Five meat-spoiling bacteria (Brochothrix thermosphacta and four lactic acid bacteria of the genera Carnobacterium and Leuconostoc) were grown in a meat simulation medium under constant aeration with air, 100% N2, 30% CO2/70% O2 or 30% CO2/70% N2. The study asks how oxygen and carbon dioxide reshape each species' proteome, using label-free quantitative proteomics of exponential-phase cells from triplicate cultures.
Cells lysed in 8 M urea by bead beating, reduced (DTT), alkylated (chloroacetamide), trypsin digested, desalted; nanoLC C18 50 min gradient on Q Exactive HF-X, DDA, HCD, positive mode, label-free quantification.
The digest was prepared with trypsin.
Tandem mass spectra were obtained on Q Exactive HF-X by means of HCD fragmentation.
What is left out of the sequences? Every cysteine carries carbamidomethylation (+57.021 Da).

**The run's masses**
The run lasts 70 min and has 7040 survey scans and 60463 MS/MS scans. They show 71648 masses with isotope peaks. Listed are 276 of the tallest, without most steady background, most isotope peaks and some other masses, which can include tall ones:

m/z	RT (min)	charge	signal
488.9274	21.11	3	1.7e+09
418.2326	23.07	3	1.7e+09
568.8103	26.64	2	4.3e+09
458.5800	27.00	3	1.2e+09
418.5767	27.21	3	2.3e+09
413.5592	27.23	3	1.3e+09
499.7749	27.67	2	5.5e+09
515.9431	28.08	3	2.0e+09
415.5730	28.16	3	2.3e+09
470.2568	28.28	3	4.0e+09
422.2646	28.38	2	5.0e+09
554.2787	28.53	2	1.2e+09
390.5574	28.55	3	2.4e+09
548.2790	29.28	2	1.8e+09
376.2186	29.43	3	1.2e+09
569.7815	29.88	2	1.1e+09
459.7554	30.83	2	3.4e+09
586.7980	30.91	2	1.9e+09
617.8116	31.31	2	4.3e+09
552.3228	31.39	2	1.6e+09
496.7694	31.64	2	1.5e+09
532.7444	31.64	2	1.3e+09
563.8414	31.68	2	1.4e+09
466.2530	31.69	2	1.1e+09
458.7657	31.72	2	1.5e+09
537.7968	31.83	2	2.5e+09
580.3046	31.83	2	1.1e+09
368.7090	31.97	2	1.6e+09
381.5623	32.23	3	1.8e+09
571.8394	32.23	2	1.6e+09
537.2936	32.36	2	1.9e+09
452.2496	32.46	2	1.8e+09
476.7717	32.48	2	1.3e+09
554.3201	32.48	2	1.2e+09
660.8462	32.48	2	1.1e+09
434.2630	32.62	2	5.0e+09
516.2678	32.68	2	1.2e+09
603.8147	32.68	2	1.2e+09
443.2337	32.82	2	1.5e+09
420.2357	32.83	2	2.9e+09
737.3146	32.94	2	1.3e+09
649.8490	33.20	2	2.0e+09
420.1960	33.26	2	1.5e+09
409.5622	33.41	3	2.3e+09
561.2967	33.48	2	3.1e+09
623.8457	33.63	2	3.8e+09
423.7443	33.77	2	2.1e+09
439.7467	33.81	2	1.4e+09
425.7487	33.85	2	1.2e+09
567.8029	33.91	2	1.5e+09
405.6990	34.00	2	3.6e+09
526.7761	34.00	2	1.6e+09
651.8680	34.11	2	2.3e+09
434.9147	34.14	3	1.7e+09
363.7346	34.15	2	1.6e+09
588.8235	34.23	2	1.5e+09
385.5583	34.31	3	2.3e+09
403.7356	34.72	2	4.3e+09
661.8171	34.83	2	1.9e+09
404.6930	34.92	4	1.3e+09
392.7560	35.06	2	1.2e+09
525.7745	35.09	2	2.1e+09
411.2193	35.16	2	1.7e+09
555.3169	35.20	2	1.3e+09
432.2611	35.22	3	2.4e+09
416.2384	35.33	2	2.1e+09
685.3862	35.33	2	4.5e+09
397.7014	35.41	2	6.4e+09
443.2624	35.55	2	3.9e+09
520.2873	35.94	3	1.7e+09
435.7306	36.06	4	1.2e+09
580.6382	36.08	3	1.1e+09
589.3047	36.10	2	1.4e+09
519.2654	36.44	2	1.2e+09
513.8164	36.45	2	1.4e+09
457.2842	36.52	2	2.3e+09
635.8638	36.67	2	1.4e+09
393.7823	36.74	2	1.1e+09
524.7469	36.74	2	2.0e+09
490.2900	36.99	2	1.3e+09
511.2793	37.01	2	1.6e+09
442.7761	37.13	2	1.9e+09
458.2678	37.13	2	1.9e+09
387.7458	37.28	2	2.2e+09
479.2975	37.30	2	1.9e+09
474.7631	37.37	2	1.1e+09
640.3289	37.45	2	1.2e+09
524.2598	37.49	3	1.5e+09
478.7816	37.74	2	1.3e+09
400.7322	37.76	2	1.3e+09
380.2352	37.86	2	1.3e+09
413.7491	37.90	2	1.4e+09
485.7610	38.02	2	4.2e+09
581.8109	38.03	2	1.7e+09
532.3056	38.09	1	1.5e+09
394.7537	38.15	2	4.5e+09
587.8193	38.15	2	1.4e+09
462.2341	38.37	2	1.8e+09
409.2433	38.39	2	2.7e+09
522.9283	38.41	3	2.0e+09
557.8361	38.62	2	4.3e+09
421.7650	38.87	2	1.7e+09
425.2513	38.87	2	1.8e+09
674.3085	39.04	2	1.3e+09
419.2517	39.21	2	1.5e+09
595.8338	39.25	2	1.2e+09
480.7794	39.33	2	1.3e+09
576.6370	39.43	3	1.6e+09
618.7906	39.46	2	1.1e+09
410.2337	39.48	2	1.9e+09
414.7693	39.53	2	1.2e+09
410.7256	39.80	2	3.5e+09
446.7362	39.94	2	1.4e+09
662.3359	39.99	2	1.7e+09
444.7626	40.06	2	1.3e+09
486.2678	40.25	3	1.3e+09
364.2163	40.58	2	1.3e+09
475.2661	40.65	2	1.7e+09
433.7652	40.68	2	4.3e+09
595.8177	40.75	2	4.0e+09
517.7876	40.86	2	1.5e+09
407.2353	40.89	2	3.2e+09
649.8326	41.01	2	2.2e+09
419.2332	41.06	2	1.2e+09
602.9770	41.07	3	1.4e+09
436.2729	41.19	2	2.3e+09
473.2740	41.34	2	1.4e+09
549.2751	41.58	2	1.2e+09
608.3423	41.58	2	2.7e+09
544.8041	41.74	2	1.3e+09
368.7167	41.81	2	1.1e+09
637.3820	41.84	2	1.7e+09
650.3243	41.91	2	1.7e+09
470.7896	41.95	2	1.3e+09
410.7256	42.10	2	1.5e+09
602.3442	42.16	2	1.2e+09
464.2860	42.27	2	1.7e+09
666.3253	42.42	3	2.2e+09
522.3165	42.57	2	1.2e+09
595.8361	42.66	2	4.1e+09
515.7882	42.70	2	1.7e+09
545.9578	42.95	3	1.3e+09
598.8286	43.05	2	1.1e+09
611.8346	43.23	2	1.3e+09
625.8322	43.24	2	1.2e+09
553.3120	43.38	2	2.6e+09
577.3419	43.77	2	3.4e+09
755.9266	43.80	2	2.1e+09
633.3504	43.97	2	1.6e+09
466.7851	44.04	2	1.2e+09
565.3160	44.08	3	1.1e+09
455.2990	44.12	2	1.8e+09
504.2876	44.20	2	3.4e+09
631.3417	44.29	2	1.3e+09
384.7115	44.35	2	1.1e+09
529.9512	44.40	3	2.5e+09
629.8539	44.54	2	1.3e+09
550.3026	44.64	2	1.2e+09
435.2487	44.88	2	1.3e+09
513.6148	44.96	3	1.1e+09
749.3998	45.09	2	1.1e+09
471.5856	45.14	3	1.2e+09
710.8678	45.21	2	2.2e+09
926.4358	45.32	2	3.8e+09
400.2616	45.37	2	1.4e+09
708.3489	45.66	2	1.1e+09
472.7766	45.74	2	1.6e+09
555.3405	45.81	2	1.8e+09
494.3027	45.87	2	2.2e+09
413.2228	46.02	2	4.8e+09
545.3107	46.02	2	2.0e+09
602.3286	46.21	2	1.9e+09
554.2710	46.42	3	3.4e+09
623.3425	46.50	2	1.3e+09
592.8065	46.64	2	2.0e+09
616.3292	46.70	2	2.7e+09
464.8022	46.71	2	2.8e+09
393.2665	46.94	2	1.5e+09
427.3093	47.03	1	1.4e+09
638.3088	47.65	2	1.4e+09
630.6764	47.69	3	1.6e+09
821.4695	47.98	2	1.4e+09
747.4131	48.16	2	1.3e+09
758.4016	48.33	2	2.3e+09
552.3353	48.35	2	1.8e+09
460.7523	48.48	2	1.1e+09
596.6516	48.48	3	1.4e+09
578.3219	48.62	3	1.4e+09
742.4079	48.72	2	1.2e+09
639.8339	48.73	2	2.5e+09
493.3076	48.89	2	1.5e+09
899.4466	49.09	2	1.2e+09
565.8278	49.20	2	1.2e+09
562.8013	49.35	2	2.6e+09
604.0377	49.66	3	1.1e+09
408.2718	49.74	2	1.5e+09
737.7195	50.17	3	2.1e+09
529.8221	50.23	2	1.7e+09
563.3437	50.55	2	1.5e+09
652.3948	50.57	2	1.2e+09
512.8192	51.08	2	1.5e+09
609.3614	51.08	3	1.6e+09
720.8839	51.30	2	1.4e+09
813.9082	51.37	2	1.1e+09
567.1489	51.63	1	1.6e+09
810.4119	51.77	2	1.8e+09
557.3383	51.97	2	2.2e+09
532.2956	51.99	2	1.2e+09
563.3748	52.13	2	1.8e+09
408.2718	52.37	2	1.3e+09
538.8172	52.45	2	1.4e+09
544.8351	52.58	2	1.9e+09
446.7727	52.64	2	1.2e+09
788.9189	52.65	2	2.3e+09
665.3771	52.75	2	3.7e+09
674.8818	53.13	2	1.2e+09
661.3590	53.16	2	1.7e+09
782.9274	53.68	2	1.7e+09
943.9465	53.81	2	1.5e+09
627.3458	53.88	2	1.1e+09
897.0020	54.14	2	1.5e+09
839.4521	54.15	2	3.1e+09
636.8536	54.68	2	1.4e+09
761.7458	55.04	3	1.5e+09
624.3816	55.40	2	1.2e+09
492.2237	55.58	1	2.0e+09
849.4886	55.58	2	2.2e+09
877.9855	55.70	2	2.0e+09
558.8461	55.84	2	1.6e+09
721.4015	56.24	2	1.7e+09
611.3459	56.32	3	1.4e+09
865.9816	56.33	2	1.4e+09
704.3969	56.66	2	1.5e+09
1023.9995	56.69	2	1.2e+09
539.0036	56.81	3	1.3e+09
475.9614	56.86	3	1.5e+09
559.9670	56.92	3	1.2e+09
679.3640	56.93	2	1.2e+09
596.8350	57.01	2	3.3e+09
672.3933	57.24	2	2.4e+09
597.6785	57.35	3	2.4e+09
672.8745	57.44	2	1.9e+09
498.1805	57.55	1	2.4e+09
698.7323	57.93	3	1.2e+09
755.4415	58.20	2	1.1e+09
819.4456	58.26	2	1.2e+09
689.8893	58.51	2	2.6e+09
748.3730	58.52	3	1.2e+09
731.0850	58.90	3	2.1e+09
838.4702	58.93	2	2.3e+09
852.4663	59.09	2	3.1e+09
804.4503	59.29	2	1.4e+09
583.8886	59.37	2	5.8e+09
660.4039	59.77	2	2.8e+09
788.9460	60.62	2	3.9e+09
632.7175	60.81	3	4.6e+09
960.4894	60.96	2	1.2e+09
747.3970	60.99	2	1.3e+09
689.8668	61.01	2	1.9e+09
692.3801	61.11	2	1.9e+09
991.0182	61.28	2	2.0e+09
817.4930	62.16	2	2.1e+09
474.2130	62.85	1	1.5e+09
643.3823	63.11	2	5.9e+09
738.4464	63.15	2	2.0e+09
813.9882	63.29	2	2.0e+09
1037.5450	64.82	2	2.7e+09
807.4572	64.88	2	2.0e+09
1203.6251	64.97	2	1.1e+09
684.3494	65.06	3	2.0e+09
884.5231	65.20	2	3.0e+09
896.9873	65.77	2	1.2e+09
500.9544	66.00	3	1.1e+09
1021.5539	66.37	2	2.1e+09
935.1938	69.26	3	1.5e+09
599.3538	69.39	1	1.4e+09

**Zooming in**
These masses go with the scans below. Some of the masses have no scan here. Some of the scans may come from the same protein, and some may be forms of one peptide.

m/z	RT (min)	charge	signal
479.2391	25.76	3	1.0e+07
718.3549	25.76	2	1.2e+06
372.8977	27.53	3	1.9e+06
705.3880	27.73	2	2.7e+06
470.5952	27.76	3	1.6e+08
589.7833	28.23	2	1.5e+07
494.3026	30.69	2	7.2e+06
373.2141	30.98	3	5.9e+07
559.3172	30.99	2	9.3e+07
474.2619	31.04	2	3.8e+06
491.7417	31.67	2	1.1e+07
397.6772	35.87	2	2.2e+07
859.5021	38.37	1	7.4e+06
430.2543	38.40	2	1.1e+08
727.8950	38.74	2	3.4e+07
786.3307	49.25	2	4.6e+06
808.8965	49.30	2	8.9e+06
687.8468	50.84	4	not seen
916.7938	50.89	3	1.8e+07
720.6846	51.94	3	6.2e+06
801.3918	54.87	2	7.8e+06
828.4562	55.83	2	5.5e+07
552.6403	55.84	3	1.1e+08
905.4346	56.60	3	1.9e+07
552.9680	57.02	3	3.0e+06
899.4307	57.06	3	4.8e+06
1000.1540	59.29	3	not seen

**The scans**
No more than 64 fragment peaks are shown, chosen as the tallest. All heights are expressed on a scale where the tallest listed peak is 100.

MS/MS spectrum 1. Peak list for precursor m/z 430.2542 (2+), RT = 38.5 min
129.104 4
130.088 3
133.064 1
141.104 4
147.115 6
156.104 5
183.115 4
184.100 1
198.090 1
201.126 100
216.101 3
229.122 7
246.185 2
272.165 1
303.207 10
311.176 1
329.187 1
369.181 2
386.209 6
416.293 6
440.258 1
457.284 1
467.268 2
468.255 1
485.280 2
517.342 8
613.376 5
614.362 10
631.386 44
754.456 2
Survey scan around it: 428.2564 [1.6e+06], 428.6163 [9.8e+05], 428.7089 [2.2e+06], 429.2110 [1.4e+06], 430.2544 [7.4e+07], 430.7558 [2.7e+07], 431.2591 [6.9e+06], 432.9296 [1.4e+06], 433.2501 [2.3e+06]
Leading candidate: DINTLGVK
Probability correct: 0.99
Protein: Peptide ABC transporter substrate-binding protein (oppA, A0A1D2KMJ9)
Identified fragments:
mz,ion
147.115,y1
246.185,y2
303.207,y3
416.293,y4
517.342,y5
631.386,y6
229.122,b2
129.104,y1-H2O
130.088,y1-NH3
613.376,y6-H2O
614.362,y6-NH3
201.126,a2
198.090,int. NT-H2O
216.101,int. NT
272.165,int. TLG
311.176,int. INT-H2O
329.187,int. INT
386.209,int. NTLG

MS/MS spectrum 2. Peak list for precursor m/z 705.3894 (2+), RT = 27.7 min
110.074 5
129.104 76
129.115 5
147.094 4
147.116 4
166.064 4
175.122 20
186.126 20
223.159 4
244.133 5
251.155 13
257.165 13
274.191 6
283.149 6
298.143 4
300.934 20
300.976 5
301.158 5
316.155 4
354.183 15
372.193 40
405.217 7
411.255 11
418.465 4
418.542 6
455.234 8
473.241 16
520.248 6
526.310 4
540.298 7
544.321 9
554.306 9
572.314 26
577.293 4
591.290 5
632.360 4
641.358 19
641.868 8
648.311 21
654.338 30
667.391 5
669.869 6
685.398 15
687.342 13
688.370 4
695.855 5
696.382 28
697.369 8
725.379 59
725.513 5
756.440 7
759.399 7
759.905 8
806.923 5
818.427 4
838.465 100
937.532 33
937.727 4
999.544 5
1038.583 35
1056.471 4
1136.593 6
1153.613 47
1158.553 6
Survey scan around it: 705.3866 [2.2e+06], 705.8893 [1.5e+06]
Leading candidate: AGKDTVLANEHVR
Probability correct: 0.99
Protein: Peptide ABC transporter substrate-binding protein (oppA, A0A1D2KMJ9)
Identified fragments:
mz,ion
175.122,y1
274.191,y2
411.255,y3
540.298,y4
654.338,y5
725.379,y6
838.465,y7
937.532,y8
1038.583,y9
1153.613,y10
641.358,y11²⁺
669.869,y12²⁺
257.165,b3
372.193,b4
473.241,b5
572.314,b6
685.398,b7
756.440,b8
1136.593,b11
354.183,b4-H2O
455.234,b5-H2O
554.306,b6-H2O
667.391,b7-H2O
696.382,parent-H2O²⁺
186.126,int. GK
244.133,int. KD
298.143,int. DTV-H2O
316.155,int. DTV
110.074,imm. H
129.115,imm. R

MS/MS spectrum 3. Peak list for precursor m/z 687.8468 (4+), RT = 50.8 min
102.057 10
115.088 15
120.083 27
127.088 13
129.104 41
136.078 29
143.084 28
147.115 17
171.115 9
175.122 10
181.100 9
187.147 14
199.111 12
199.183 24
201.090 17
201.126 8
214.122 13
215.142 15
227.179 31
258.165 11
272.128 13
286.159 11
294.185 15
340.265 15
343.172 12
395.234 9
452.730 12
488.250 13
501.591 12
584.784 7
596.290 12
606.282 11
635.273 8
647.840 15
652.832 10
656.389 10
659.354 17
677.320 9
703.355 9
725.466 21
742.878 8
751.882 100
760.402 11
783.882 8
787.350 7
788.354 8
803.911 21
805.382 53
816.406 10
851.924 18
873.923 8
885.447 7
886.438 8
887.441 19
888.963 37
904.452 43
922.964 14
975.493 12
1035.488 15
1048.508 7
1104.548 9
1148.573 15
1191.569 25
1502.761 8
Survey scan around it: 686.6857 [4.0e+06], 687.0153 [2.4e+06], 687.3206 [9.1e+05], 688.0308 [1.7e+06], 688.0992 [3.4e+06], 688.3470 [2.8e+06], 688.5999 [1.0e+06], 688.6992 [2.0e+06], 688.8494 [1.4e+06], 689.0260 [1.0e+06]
Leading candidate: DDKFELGVAAAEPTISSDDKTYTFK
Probability correct: 0.99
Protein: Peptide ABC transporter substrate-binding protein (oppA, A0A1D2KMJ9)
Identified fragments:
mz,ion
147.115,y1
294.185,y2
395.234,y3
659.354,y5
1191.569,y10
596.290,y10²⁺
652.832,y11²⁺
703.355,y12²⁺
1502.761,y13
751.882,y13²⁺
501.591,y13³⁺
816.406,y14²⁺
851.924,y15²⁺
887.441,y16²⁺
922.964,y17²⁺
635.273,b5
805.382,b7
904.452,b8
452.730,b8²⁺
975.493,b9
488.250,b9²⁺
129.104,y1-H2O
885.447,y7-NH3
742.878,y13-H2O²⁺
788.354,b7-NH3
886.438,b8-H2O
115.088,int. AA-CO
143.084,int. AA
171.115,int. LG
181.100,int. PT-H2O
187.147,int. TI-CO
199.111,int. PT
201.090,int. AE
201.126,int. IS
214.122,int. AAA
215.142,int. TI
272.128,int. AAE
102.057,imm. E
120.083,imm. F
136.078,imm. Y

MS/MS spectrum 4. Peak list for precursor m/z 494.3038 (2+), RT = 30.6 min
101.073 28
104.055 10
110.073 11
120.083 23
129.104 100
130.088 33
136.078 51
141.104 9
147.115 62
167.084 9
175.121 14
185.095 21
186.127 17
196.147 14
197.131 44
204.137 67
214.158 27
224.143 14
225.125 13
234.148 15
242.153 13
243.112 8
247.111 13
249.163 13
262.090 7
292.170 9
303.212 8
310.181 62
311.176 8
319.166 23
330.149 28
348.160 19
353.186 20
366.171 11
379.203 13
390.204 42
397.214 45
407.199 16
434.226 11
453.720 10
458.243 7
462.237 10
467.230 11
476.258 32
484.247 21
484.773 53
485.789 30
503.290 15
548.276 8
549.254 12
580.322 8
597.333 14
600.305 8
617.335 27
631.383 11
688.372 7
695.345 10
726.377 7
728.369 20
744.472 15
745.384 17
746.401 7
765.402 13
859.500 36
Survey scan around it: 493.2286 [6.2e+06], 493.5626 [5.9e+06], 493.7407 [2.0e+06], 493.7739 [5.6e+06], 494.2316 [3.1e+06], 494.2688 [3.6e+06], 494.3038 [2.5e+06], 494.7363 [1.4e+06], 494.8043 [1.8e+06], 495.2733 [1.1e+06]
Leading candidate: KDINTLGVK
Probability correct: 0.90
Protein: Peptide ABC transporter substrate-binding protein (oppA, A0A1D2KMJ9)
Identified fragments:
mz,ion
147.115,y1
631.383,y6
744.472,y7
859.500,y8
130.088,y1-NH3
485.789,parent-NH3²⁺

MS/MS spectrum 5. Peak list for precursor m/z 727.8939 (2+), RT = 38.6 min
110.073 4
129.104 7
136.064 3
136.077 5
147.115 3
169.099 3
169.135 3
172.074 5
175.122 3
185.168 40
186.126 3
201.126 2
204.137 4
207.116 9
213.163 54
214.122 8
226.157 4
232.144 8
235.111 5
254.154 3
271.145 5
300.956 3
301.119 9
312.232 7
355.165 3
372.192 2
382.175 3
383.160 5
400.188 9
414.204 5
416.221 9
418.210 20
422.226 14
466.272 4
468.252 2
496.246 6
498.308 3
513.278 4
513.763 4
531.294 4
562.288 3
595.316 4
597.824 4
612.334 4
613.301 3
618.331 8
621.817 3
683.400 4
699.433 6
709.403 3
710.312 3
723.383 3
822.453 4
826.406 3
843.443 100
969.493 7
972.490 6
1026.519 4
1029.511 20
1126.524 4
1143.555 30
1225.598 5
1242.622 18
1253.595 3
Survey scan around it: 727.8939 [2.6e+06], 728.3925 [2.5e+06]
Leading candidate: LVVNGEPQSIGEGR
Probability correct: 0.99
Protein: Ribonuclease 3 (rnc, A0A1D2KVZ1)
Identified fragments:
mz,ion
175.122,y1
232.144,y2
418.210,y4
531.294,y5
618.331,y6
843.443,y8
422.226,y8²⁺
972.490,y9
1029.511,y10
1143.555,y11
1242.622,y12
621.817,y12²⁺
213.163,b2
312.232,b3
709.403,b7
1126.524,y11-NH3
1225.598,y12-NH3
613.301,y12-NH3²⁺
466.272,b5-NH3
595.316,b6-NH3
185.168,a2
172.074,int. NG
186.126,int. VN-CO
201.126,int. SI
214.122,int. VN
271.145,int. VNG
301.119,int. NGE
355.165,int. EPQ
400.188,int. VNGE

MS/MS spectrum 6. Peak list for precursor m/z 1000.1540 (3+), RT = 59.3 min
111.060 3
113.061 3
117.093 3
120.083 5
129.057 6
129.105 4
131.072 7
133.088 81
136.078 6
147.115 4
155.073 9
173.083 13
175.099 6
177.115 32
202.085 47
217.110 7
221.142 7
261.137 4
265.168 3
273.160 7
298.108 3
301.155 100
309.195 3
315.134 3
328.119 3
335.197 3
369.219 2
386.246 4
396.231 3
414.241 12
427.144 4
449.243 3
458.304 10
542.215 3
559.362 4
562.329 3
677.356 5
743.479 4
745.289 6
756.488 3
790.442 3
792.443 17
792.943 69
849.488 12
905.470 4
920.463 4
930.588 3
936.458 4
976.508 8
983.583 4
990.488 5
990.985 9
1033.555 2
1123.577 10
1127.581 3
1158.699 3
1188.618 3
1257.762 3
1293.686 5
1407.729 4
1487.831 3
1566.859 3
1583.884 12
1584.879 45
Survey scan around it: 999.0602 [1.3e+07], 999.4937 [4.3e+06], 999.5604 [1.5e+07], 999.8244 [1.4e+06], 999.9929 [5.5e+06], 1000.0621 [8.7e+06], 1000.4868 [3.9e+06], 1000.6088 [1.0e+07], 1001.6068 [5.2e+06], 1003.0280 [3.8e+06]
Leading candidate: unidentified

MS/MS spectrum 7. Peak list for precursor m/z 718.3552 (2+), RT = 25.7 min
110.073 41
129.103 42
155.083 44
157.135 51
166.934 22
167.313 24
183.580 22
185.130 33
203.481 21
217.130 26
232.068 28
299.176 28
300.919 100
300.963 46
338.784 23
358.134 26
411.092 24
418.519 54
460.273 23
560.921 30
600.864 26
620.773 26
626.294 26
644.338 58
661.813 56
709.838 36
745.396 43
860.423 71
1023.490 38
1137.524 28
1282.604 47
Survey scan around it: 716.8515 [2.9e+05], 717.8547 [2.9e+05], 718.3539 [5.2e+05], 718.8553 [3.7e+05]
Leading candidate: IANNYDTPDREK
Probability correct: 0.99
Protein: Class I SAM-dependent methyltransferase (CNY62_07780, A0A1D2KBM4)
Identified fragments:
mz,ion
745.396,y6
860.423,y7
1023.490,y8
626.294,y10²⁺
661.813,y11²⁺
185.130,b2
299.176,b3
129.103,y1-H2O
157.135,a2
709.838,parent-NH3²⁺

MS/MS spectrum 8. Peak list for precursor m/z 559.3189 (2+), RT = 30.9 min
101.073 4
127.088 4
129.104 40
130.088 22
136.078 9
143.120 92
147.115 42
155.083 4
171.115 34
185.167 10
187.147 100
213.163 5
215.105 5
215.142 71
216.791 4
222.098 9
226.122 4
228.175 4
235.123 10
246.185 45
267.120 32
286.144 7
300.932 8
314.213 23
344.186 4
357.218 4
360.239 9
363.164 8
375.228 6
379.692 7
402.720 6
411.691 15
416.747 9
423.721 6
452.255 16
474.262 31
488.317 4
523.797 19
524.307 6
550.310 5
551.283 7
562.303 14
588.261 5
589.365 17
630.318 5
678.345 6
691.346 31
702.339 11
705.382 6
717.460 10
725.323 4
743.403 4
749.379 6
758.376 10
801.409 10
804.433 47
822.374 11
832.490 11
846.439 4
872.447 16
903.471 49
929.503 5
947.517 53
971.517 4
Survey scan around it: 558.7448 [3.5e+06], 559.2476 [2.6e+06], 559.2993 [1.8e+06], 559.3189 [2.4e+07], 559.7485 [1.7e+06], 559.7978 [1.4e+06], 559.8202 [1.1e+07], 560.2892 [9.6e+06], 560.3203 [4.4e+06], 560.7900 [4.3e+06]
Leading candidate: AVDDKTLEVK
Probability correct: 0.99
Protein: Peptide ABC transporter substrate-binding protein (oppA, A0A1D2KMJ9)
Identified fragments:
mz,ion
147.115,y1
246.185,y2
375.228,y3
488.317,y4
589.365,y5
717.460,y6
832.490,y7
416.747,y7²⁺
947.517,y8
474.262,y8²⁺
523.797,y9²⁺
171.115,b2
286.144,b3
630.318,b6
743.403,b7
872.447,b8
971.517,b9
129.104,y1-H2O
130.088,y1-NH3
228.175,y2-H2O
357.218,y3-H2O
929.503,y8-H2O
143.120,a2
550.310,parent-H2O²⁺
187.147,int. TL-CO
215.105,int. VD
215.142,int. TL
344.186,int. TLE

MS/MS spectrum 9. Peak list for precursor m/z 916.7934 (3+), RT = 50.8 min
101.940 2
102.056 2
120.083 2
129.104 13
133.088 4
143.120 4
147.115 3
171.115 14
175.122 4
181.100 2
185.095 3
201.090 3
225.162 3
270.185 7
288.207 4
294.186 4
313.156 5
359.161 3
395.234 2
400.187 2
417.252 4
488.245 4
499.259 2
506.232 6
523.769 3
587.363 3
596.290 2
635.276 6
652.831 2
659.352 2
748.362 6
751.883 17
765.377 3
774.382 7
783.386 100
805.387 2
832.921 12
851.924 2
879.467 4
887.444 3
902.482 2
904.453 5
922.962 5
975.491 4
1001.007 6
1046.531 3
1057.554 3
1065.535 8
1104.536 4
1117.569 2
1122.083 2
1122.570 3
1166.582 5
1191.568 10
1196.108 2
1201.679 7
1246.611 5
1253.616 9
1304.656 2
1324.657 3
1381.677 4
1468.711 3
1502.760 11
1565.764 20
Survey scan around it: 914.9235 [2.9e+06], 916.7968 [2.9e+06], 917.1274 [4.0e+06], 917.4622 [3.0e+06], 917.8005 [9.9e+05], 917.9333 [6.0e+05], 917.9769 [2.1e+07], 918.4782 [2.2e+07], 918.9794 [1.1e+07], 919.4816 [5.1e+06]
Same neutral mass as scan 3, at another charge and at about the same time. Recurring here: that scan's y10, y10²⁺, y11²⁺, y13, y13²⁺, y15²⁺, y16²⁺ and y17²⁺.
Leading candidate: DDKFELGVAAAEPTISSDDKTYTFK
Probability correct: 0.99
Protein: Peptide ABC transporter substrate-binding protein (oppA, A0A1D2KMJ9)
Identified fragments:
mz,ion
147.115,y1
294.186,y2
395.234,y3
659.352,y5
902.482,y7
1104.536,y9
1191.568,y10
596.290,y10²⁺
1304.656,y11
652.831,y11²⁺
1502.760,y13
751.883,y13²⁺
851.924,y15²⁺
887.444,y16²⁺
922.962,y17²⁺
1001.007,y19²⁺
1057.554,y20²⁺
1122.083,y21²⁺
359.161,b3
506.232,b4
635.276,b5
748.362,b6
805.387,b7
904.453,b8
975.491,b9
488.245,b9²⁺
1046.531,b10
523.769,b10²⁺
1117.569,b11
1246.611,b12
129.104,y1-H2O
270.185,int. LGV
102.056,imm. E
120.083,imm. F

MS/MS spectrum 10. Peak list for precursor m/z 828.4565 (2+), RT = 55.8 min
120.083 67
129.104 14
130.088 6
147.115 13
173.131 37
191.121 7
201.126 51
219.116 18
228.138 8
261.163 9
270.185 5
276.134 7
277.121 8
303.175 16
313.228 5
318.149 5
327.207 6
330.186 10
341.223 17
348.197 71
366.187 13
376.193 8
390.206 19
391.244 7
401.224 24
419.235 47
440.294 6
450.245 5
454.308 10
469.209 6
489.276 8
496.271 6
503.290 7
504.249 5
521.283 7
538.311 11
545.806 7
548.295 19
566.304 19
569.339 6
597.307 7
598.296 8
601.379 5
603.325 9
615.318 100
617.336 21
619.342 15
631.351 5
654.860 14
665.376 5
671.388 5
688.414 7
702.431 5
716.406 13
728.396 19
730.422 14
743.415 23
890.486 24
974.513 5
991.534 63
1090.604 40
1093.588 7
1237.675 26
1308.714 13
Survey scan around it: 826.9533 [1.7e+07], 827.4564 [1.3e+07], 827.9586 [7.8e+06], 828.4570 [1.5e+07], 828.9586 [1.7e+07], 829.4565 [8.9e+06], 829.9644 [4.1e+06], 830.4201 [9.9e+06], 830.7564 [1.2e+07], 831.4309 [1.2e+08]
Leading candidate: SLFAFVTFKPQNEK
Probability correct: 0.99
Protein: Peptide ABC transporter substrate-binding protein (oppA, A0A1D2KMJ9)
Identified fragments:
mz,ion
147.115,y1
390.206,y3
615.318,y5
743.415,y6
890.486,y7
991.534,y8
496.271,y8²⁺
1090.604,y9
545.806,y9²⁺
1237.675,y10
619.342,y10²⁺
1308.714,y11
654.860,y11²⁺
728.396,y12²⁺
201.126,b2
348.197,b3
419.235,b4
566.304,b5
665.376,b6
129.104,y1-H2O
130.088,y1-NH3
597.307,y5-H2O
598.296,y5-NH3
974.513,y8-NH3
330.186,b3-H2O
401.224,b4-H2O
548.295,b5-H2O
173.131,a2
538.311,a5
191.121,int. FA-CO
219.116,int. FA
261.163,int. LF
366.187,int. FAF
469.209,int. PQNE
120.083,imm. F

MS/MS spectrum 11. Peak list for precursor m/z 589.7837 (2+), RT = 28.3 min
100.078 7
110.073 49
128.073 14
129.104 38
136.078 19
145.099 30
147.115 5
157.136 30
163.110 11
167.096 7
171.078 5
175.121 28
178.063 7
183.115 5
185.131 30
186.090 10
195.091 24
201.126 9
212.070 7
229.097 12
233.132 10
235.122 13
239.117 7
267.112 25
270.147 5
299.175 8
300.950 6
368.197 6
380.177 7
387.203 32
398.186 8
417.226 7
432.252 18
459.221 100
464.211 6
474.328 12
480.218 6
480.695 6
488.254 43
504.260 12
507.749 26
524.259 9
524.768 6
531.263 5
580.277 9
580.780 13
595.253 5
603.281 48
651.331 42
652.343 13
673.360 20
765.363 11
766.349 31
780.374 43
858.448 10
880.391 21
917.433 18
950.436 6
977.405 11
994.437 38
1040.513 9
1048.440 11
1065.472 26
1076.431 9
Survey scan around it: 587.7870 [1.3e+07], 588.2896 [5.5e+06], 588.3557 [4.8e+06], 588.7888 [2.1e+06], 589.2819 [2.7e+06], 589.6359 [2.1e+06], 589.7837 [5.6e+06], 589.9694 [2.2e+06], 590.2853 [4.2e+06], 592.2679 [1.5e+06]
Relative to scan 7, this peptide measures about 257.14 Da lighter. Recurring here: that scan's b2 and b3. Shifted by that mass: that scan's y6 to 488.254 (y4 here), y7 to 603.281 (y5 here), y8 to 766.349 (y6 here).
Leading candidate: IANNYDTPDR
Probability correct: 0.99
Protein: Class I SAM-dependent methyltransferase (CNY62_07780, A0A1D2KBM4)
Identified fragments:
mz,ion
175.121,y1
387.203,y3
488.254,y4
603.281,y5
766.349,y6
880.391,y7
994.437,y8
1065.472,y9
185.131,b2
299.175,b3
977.405,y8-NH3
1048.440,y9-NH3
157.136,a2
580.780,parent-H2O²⁺
136.078,imm. Y

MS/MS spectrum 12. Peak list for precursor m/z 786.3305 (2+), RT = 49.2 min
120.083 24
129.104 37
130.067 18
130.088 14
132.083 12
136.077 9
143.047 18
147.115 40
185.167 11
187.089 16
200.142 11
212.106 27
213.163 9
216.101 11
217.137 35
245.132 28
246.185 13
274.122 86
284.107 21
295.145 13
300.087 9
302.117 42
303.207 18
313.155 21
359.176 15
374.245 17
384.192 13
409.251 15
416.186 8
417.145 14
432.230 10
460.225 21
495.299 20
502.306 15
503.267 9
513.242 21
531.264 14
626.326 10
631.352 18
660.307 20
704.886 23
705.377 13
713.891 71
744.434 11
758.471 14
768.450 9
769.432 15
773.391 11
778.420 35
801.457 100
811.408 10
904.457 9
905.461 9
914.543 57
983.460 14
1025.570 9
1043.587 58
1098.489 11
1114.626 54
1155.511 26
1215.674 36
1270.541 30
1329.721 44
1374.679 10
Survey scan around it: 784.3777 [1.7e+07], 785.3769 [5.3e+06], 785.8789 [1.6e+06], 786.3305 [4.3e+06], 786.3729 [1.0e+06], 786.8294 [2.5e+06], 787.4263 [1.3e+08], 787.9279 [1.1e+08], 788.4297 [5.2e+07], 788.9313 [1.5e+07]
Leading candidate: DWDGN(deam)GDSWEYVK
Probability correct: 0.99
Protein: Peptide ABC transporter substrate-binding protein (oppA, A0A1D2KMJ9)
Identified fragments:
mz,ion
147.115,y1
246.185,y2
409.251,y3
811.408,y6
983.460,y8
1098.489,y9
1155.511,y10
1270.541,y11
302.117,b2
417.145,b3
129.104,y1-H2O
130.088,y1-NH3
284.107,b2-H2O
274.122,a2
136.077,imm. Y

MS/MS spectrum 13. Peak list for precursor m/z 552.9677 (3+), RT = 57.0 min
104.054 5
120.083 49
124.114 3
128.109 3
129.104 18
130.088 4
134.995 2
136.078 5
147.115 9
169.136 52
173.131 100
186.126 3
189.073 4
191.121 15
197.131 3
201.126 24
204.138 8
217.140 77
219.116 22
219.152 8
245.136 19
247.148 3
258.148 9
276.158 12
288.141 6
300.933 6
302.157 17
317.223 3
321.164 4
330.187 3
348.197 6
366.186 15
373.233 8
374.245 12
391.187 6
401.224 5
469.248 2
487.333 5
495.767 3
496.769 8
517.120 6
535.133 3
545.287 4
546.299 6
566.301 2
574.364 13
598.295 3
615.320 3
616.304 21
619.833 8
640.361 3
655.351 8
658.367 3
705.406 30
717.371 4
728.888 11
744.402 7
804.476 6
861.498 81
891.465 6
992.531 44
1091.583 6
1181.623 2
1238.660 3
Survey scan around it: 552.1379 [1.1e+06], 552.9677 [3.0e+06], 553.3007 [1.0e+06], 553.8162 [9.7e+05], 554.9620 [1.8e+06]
Compared with scan 10, the neutral mass is about 0.98 Da heavier. The peaks in common include scan 10's b2, b3, b5 and y1. Shifted by that mass: scan 10's y3 to 391.187, y5 to 616.304, y6 to 744.402, y7 to 891.465, y8 to 992.531.
Leading candidate: SLFAFVTFKPQN(deam)EK
Probability correct: 0.99
Protein: Peptide ABC transporter substrate-binding protein (oppA, A0A1D2KMJ9)
Identified fragments:
mz,ion
147.115,y1
276.158,y2
391.187,y3
616.304,y5
744.402,y6
891.465,y7
992.531,y8
496.769,y8²⁺
1091.583,y9
546.299,y9²⁺
1238.660,y10
619.833,y10²⁺
655.351,y11²⁺
728.888,y12²⁺
201.126,b2
348.197,b3
566.301,b5
129.104,y1-H2O
130.088,y1-NH3
258.148,y2-H2O
598.295,y5-H2O
330.187,b3-H2O
401.224,b4-H2O
173.131,a2
366.186,int. FAF
469.248,int. KPQN(deam)
120.083,imm. F

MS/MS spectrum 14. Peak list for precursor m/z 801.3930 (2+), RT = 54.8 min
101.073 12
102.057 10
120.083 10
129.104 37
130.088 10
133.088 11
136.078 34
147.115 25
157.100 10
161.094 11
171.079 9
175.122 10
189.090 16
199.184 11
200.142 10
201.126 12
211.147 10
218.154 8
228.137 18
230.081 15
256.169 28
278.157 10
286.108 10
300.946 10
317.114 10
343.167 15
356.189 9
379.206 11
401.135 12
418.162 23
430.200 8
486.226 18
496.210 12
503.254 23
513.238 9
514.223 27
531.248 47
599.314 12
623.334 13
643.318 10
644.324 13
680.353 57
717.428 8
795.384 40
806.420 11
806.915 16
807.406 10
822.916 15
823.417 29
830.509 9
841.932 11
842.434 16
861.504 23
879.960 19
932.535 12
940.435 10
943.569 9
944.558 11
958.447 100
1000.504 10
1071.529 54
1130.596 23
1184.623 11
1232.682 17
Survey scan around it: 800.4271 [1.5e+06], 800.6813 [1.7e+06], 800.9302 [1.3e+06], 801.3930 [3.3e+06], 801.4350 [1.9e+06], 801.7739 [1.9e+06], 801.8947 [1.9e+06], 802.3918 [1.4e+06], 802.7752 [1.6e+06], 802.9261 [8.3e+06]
Leading candidate: TSDNLIYN(deam)GPFTMK
Probability correct: 0.99
Protein: Peptide ABC transporter substrate-binding protein (oppA, A0A1D2KMJ9)
Identified fragments:
mz,ion
147.115,y1
278.157,y2
379.206,y3
623.334,y5
680.353,y6
795.384,y7
958.447,y8
1071.529,y9
1184.623,y10
189.090,b2
418.162,b4
531.248,b5
807.406,b7
129.104,y1-H2O
130.088,y1-NH3
940.435,y8-H2O
171.079,b2-H2O
286.108,b3-H2O
401.135,b4-NH3
513.238,b5-H2O
514.223,b5-NH3
161.094,a2
503.254,a5
200.142,int. NL-CO
228.137,int. NL
230.081,int. DN
317.114,int. SDN
343.167,int. DNL
430.200,int. SDNL
120.083,imm. F
136.078,imm. Y

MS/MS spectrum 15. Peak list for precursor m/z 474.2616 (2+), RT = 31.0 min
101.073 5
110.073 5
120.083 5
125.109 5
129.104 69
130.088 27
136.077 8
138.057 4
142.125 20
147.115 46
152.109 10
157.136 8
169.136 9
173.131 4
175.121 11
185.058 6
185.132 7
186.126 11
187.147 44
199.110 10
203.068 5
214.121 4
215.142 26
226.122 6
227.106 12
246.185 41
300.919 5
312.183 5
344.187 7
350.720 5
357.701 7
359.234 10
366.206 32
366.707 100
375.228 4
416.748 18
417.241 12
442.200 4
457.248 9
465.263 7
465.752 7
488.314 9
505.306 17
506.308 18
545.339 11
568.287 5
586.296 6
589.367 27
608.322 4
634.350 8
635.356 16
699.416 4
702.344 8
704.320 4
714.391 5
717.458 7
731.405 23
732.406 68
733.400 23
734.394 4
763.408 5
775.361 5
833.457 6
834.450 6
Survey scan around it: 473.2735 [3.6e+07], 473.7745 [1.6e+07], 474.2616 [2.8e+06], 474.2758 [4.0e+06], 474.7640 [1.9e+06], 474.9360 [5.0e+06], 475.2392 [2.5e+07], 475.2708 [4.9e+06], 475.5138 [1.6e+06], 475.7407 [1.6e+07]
Relative to scan 8, this peptide measures about 170.11 Da lighter. Recurring here: scan 8's y1, y2, y3, y4, y5, y6 and y7²⁺. Moved by the same mass: that scan's b8 to 702.344 (b6 here).
Leading candidate: DDKTLEVK
Probability correct: 0.99
Protein: Peptide ABC transporter substrate-binding protein (oppA, A0A1D2KMJ9)
Identified fragments:
mz,ion
147.115,y1
246.185,y2
375.228,y3
488.314,y4
589.367,y5
717.458,y6
359.234,y6²⁺
416.748,y7²⁺
702.344,b6
129.104,y1-H2O
130.088,y1-NH3
350.720,y6-NH3²⁺
442.200,b4-H2O
203.068,a2
465.263,parent-H2O²⁺
465.752,parent-NH3²⁺
344.187,int. TLE

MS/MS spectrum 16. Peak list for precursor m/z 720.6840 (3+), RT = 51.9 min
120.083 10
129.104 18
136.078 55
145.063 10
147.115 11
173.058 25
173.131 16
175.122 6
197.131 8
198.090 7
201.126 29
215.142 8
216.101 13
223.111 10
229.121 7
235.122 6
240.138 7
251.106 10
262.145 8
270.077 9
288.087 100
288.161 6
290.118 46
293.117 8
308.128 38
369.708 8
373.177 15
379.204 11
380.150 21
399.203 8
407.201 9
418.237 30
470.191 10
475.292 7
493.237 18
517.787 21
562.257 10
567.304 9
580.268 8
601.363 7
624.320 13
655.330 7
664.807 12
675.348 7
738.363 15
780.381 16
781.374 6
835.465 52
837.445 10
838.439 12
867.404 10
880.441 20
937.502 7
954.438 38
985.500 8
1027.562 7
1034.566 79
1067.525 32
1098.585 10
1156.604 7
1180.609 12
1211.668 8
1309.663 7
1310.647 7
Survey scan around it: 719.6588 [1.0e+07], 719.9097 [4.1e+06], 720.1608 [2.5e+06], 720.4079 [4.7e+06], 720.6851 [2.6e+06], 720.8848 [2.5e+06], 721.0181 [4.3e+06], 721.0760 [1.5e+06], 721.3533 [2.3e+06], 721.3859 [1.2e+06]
Leading candidate: DGDISISYEILSENGPAHDK
Probability correct: 0.99
Protein: Ribonuclease 3 (rnc, A0A1D2KVZ1)
Identified fragments:
mz,ion
147.115,y1
262.145,y2
399.203,y3
567.304,y5
624.320,y6
738.363,y7
867.404,y8
954.438,y9
1067.525,y10
1180.609,y11
1309.663,y12
655.330,y12²⁺
780.381,y14²⁺
880.441,y16²⁺
173.058,b2
288.087,b3
129.104,y1-H2O
985.500,y18-H2O²⁺
270.077,b3-H2O
470.191,b5-H2O
145.063,a2
288.161,int. SIS
373.177,int. GDIS
380.150,int. SYE
493.237,int. ISYE
136.078,imm. Y
Another precursor seems to contribute: GSYVPVADTISGFK, charge 2, m/z 720.88; its peaks: b3 308.128, b4 407.201, y8 838.439, y10 1034.566

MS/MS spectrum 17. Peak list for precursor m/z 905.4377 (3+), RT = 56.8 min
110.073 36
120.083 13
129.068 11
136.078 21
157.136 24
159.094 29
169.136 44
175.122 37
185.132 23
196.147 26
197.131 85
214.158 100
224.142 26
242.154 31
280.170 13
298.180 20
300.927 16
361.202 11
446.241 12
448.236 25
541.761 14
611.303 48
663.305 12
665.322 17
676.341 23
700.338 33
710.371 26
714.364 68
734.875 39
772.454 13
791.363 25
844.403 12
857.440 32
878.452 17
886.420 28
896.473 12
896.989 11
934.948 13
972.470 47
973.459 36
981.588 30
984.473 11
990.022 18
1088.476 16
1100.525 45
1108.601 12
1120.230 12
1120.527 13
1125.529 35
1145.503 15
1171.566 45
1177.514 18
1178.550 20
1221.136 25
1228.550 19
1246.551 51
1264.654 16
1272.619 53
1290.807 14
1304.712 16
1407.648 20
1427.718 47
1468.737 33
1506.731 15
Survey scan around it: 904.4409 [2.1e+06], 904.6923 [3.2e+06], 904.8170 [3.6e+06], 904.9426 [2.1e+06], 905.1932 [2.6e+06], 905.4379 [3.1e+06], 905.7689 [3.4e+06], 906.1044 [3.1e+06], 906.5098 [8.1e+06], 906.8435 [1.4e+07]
Leading candidate: IRDDAEWSN(deam)GTPVTAQDFVYSWR
Probability correct: 0.98
Protein: Peptide ABC transporter substrate-binding protein (oppA, A0A1D2KMJ9)
Identified fragments:
mz,ion
175.122,y1
361.202,y2
448.236,y3
611.303,y4
710.371,y5
857.440,y6
972.470,y7
1100.525,y8
1171.566,y9
1272.619,y10
1468.737,y12
734.875,y12²⁺
700.338,b6
886.420,b7
973.459,b8
1088.476,b9
1145.503,b10
1246.551,b11
541.761,y8-H2O²⁺
1228.550,b11-H2O
663.305,b12-H2O²⁺
1125.529,b20-NH3²⁺
280.170,int. TPV-H2O
298.180,int. TPV
120.083,imm. F
136.078,imm. Y
159.094,imm. W

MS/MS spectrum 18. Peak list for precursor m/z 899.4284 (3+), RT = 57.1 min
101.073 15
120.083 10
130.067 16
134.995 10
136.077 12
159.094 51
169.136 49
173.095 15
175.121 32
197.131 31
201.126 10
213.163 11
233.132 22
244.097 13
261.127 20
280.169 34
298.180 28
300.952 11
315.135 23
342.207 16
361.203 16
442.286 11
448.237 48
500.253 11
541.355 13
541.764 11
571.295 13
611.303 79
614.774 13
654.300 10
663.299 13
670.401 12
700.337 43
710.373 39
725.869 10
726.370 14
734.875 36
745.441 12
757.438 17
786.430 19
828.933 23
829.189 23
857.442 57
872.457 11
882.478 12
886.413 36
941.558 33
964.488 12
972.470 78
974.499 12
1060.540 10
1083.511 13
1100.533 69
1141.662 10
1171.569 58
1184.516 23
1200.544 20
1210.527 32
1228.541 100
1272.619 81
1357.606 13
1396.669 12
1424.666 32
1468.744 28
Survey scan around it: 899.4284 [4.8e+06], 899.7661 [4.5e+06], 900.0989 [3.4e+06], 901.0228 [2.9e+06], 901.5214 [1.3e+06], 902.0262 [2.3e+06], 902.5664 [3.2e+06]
Relative to scan 17, the neutral mass is about 18.03 Da lighter. The peaks in common include that scan's y5, y6, y7, y8, y9, y10, y12 and y12²⁺. Shifted by that mass: scan 17's b11 to 1228.541.
Leading candidate: IRDDAEWSN(-nh3)GTPVTAQDFVYSWR
Probability correct: 0.70
Protein: Peptide ABC transporter substrate-binding protein (oppA, A0A1D2KMJ9), if the peptide is right
Identified fragments:
mz,ion
175.121,y1
361.203,y2
448.237,y3
611.303,y4
710.373,y5
857.442,y6
972.470,y7
1100.533,y8
1171.569,y9
1272.619,y10
1468.744,y12
734.875,y12²⁺
500.253,b4
571.295,b5
700.337,b6
886.413,b7
1228.541,b11
614.774,b11²⁺
663.299,b12²⁺
1424.666,b13
1083.511,y8-NH3
541.764,y8-H2O²⁺
725.869,y12-H2O²⁺
1210.527,b11-H2O
654.300,b12-H2O²⁺
1200.544,a11
1396.669,a13
169.136,int. PV-CO
173.095,int. TA
197.131,int. PV
201.126,int. VT
244.097,int. QD
280.169,int. TPV-H2O
298.180,int. TPV
315.135,int. AQD
101.073,imm. Q
120.083,imm. F
136.077,imm. Y
159.094,imm. W
726.370,y12-H2O²⁺+i

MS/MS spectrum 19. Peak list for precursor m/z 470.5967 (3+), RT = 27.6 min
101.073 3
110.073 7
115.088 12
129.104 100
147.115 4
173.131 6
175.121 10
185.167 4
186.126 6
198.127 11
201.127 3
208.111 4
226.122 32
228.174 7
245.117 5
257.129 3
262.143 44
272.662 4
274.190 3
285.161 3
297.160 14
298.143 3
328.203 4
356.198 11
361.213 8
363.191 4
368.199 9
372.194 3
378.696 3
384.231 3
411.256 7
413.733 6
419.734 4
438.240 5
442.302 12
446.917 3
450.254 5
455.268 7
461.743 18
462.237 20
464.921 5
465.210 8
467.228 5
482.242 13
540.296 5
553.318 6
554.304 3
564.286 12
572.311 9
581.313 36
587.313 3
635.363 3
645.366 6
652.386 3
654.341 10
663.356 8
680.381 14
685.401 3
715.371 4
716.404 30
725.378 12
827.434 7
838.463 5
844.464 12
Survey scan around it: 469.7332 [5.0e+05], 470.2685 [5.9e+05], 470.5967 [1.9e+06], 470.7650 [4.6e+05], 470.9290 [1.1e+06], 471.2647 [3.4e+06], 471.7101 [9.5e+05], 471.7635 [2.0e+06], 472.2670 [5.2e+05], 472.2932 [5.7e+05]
The same neutral mass as scan 2, at another charge and at about the same time. Recurring here: that scan's b7, y1, y2, y3, y4, y5, y6 and y7.
Leading candidate: AGKDTVLANEHVR
Probability correct: 0.90
Protein: Peptide ABC transporter substrate-binding protein (oppA, A0A1D2KMJ9)
Identified fragments:
mz,ion
175.121,y1
274.190,y2
411.256,y3
540.296,y4
654.341,y5
725.378,y6
363.191,y6²⁺
838.463,y7
419.734,y7²⁺
446.917,y12³⁺
372.194,b4
572.311,b6
685.401,b7
554.304,b6-H2O
101.073,a2
464.921,parent-NH3³⁺
110.073,imm. H

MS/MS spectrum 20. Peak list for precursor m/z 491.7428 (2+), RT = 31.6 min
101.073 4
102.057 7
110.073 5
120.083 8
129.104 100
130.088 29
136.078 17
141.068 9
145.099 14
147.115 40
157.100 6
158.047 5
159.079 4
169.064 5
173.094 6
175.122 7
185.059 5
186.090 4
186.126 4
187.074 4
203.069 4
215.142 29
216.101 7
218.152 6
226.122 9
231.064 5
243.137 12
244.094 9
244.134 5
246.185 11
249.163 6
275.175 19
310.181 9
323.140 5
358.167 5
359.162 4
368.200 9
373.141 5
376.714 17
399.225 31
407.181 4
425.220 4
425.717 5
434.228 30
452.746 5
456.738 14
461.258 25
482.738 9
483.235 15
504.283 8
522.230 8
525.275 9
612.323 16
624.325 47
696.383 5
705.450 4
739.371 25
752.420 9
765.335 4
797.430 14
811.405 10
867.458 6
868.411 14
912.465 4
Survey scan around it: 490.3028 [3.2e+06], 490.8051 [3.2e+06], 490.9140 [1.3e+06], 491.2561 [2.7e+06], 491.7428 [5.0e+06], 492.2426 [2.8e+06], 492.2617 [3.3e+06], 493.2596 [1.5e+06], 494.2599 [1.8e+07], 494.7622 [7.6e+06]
Leading candidate: N(deam)DKYWGAK
Probability correct: 0.99
Protein: Peptide ABC transporter substrate-binding protein (oppA, A0A1D2KMJ9)
Identified fragments:
mz,ion
147.115,y1
218.152,y2
275.175,y3
461.258,y4
624.325,y5
752.420,y6
376.714,y6²⁺
434.228,y7²⁺
231.064,b2
359.162,b3
522.230,b4
765.335,b6
129.104,y1-H2O
130.088,y1-NH3
368.200,y6-NH3²⁺
425.220,y7-H2O²⁺
425.717,y7-NH3²⁺
203.069,a2
482.738,parent-H2O²⁺
136.078,imm. Y

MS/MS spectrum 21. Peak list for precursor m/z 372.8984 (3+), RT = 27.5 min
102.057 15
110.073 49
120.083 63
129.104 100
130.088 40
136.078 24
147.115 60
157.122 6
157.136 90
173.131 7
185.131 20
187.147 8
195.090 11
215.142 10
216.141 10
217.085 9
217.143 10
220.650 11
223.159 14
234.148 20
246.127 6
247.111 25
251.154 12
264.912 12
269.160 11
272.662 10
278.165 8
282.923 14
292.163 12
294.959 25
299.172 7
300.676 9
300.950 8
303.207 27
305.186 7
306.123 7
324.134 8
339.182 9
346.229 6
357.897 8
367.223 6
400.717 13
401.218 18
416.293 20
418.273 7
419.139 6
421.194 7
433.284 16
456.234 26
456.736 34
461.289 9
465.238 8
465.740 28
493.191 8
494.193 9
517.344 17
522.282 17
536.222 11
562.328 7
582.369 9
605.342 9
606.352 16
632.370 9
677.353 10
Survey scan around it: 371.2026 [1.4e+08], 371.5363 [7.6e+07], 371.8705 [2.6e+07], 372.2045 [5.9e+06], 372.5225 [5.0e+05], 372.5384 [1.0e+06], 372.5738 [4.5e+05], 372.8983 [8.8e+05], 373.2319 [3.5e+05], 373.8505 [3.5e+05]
Against scan 1, the neutral mass is about 257.18 Da heavier. The peaks in common include that scan's y1, y3, y4 and y5.
Leading candidate: KKDIN(deam)TLGVK
Probability correct: 0.99
Protein: Peptide ABC transporter substrate-binding protein (oppA, A0A1D2KMJ9)
Identified fragments:
mz,ion
147.115,y1
303.207,y3
416.293,y4
517.344,y5
632.370,y6
129.104,b2²⁺
300.676,b5²⁺
130.088,y1-NH3
292.163,b5-NH3²⁺
367.223,parent-NH3³⁺

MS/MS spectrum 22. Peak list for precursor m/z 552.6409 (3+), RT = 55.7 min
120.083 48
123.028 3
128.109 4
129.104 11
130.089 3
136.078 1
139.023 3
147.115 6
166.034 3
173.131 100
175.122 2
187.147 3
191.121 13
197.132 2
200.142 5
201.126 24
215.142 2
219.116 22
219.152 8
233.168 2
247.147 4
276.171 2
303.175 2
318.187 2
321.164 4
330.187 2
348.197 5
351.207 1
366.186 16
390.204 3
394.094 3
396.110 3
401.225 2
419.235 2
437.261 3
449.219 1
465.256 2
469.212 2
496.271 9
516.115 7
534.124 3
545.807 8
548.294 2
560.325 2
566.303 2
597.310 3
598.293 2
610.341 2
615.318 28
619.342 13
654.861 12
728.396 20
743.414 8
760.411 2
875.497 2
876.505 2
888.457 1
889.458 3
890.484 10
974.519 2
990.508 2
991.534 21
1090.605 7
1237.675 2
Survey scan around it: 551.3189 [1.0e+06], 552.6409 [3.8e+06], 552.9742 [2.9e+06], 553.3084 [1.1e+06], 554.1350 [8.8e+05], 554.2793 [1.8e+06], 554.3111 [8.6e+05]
Same neutral mass as scan 10, at another charge and at about the same time. Recurring here: that scan's y8, y8²⁺, y9, y9²⁺, y10, y10²⁺, y11²⁺ and y12²⁺.
Leading candidate: SLFAFVTFKPQNEK
Probability correct: 0.99
Protein: Peptide ABC transporter substrate-binding protein (oppA, A0A1D2KMJ9)
Identified fragments:
mz,ion
147.115,y1
390.204,y3
615.318,y5
743.414,y6
890.484,y7
991.534,y8
496.271,y8²⁺
1090.605,y9
545.807,y9²⁺
1237.675,y10
619.342,y10²⁺
654.861,y11²⁺
728.396,y12²⁺
201.126,b2
348.197,b3
419.235,b4
566.303,b5
129.104,y1-H2O
130.089,y1-NH3
597.310,y5-H2O
598.293,y5-NH3
610.341,y10-H2O²⁺
330.187,b3-H2O
401.225,b4-H2O
548.294,b5-H2O
173.131,a2
191.121,int. FA-CO
219.116,int. FA
219.152,int. FV-CO
247.147,int. FV
318.187,int. AFV
366.186,int. FAF
465.256,int. FAFV
469.212,int. PQNE
120.083,imm. F

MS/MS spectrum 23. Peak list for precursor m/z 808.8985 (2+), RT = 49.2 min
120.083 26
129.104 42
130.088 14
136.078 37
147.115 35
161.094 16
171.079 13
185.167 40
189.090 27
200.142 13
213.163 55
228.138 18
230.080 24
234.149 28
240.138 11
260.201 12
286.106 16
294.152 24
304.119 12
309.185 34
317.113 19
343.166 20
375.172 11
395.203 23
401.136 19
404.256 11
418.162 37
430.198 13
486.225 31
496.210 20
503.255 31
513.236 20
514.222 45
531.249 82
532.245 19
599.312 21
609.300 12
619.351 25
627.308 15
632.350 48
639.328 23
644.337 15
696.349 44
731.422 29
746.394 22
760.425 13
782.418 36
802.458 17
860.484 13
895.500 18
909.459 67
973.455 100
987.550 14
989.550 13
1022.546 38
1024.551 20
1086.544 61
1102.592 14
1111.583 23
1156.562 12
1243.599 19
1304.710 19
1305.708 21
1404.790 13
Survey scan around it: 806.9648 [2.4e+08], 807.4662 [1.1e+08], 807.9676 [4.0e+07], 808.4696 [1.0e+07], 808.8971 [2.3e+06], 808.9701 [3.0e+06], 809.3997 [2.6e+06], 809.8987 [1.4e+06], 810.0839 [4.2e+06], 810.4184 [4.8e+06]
Relative to scan 14, this peptide measures about 15.01 Da heavier. Recurring here: that scan's b2, b4, b5 and y1. Shifted by that mass: that scan's y8 to 973.455, y9 to 1086.544.
Leading candidate: TSDNLIYNGPFTM(ox)K
Probability correct: 0.99
Protein: Peptide ABC transporter substrate-binding protein (oppA, A0A1D2KMJ9)
Identified fragments:
mz,ion
147.115,y1
294.152,y2
395.203,y3
639.328,y5
696.349,y6
973.455,y8
1086.544,y9
189.090,b2
304.119,b3
418.162,b4
531.249,b5
644.337,b6
129.104,y1-H2O
130.088,y1-NH3
632.350,y6-CH4SO
746.394,y7-CH4SO
909.459,y8-CH4SO
1022.546,y9-CH4SO
171.079,b2-H2O
286.106,b3-H2O
401.136,b4-NH3
513.236,b5-H2O
514.222,b5-NH3
627.308,b6-NH3
161.094,a2
503.255,a5
200.142,int. NL-CO
228.138,int. NL
230.080,int. DN
317.113,int. SDN
343.166,int. DNL
430.198,int. SDNL
120.083,imm. F
136.078,imm. Y

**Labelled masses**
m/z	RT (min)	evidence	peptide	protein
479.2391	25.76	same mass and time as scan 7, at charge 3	IANNYDTPDREK	Class I SAM-dependent methyltransferase (A0A1D2KBM4)
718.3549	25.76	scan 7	IANNYDTPDREK	Class I SAM-dependent methyltransferase (A0A1D2KBM4)
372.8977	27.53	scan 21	KKDIN(deam)TLGVK	oppA
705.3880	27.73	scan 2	AGKDTVLANEHVR	oppA
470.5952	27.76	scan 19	AGKDTVLANEHVR	oppA
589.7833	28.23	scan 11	IANNYDTPDR	Class I SAM-dependent methyltransferase (A0A1D2KBM4)
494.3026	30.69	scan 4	KDINTLGVK	oppA
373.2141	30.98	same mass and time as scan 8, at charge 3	AVDDKTLEVK	oppA
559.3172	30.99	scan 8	AVDDKTLEVK	oppA
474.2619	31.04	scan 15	DDKTLEVK	oppA
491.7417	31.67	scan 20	N(deam)DKYWGAK	oppA
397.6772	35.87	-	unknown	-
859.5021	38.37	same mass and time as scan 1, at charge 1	DINTLGVK	oppA
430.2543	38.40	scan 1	DINTLGVK	oppA
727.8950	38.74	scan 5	LVVNGEPQSIGEGR	rnc
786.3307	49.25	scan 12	DWDGN(deam)GDSWEYVK	oppA
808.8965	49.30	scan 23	TSDNLIYNGPFTM(ox)K	oppA
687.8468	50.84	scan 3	DDKFELGVAAAEPTISSDDKTYTFK	oppA
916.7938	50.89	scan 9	DDKFELGVAAAEPTISSDDKTYTFK	oppA
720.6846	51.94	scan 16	DGDISISYEILSENGPAHDK	rnc
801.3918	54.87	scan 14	TSDNLIYN(deam)GPFTMK	oppA
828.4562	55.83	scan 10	SLFAFVTFKPQNEK	oppA
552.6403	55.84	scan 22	SLFAFVTFKPQNEK	oppA
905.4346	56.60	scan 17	IRDDAEWSN(deam)GTPVTAQDFVYSWR	oppA
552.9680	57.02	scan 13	SLFAFVTFKPQN(deam)EK	oppA
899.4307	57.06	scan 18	IRDDAEWSN(-nh3)GTPVTAQDFVYSWR (uncertain)	oppA, if the peptide is right
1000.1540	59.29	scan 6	unknown	-

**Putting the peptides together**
- Scans 1, 2, 3, 4, 8, 9, 10, 12, 13, 14, 15, 17, 19, 20, 21, 22 and 23: 12 peptides of Peptide ABC transporter substrate-binding protein (oppA, A0A1D2KMJ9). These scans cover residues 79-126, 155-174, 184-197, 209-243 and 307-319 of its 554 residues. Scan 18 may belong here too.
- Scans 5 and 16: 2 peptides of Ribonuclease 3 (rnc, A0A1D2KVZ1). These scans cover residues 171-190 and 196-209 of its 233 residues.
- Scans 7 and 11: 2 peptides of Class I SAM-dependent methyltransferase (CNY62_07780, A0A1D2KBM4). These scans cover residues 10-21 of its 205 residues.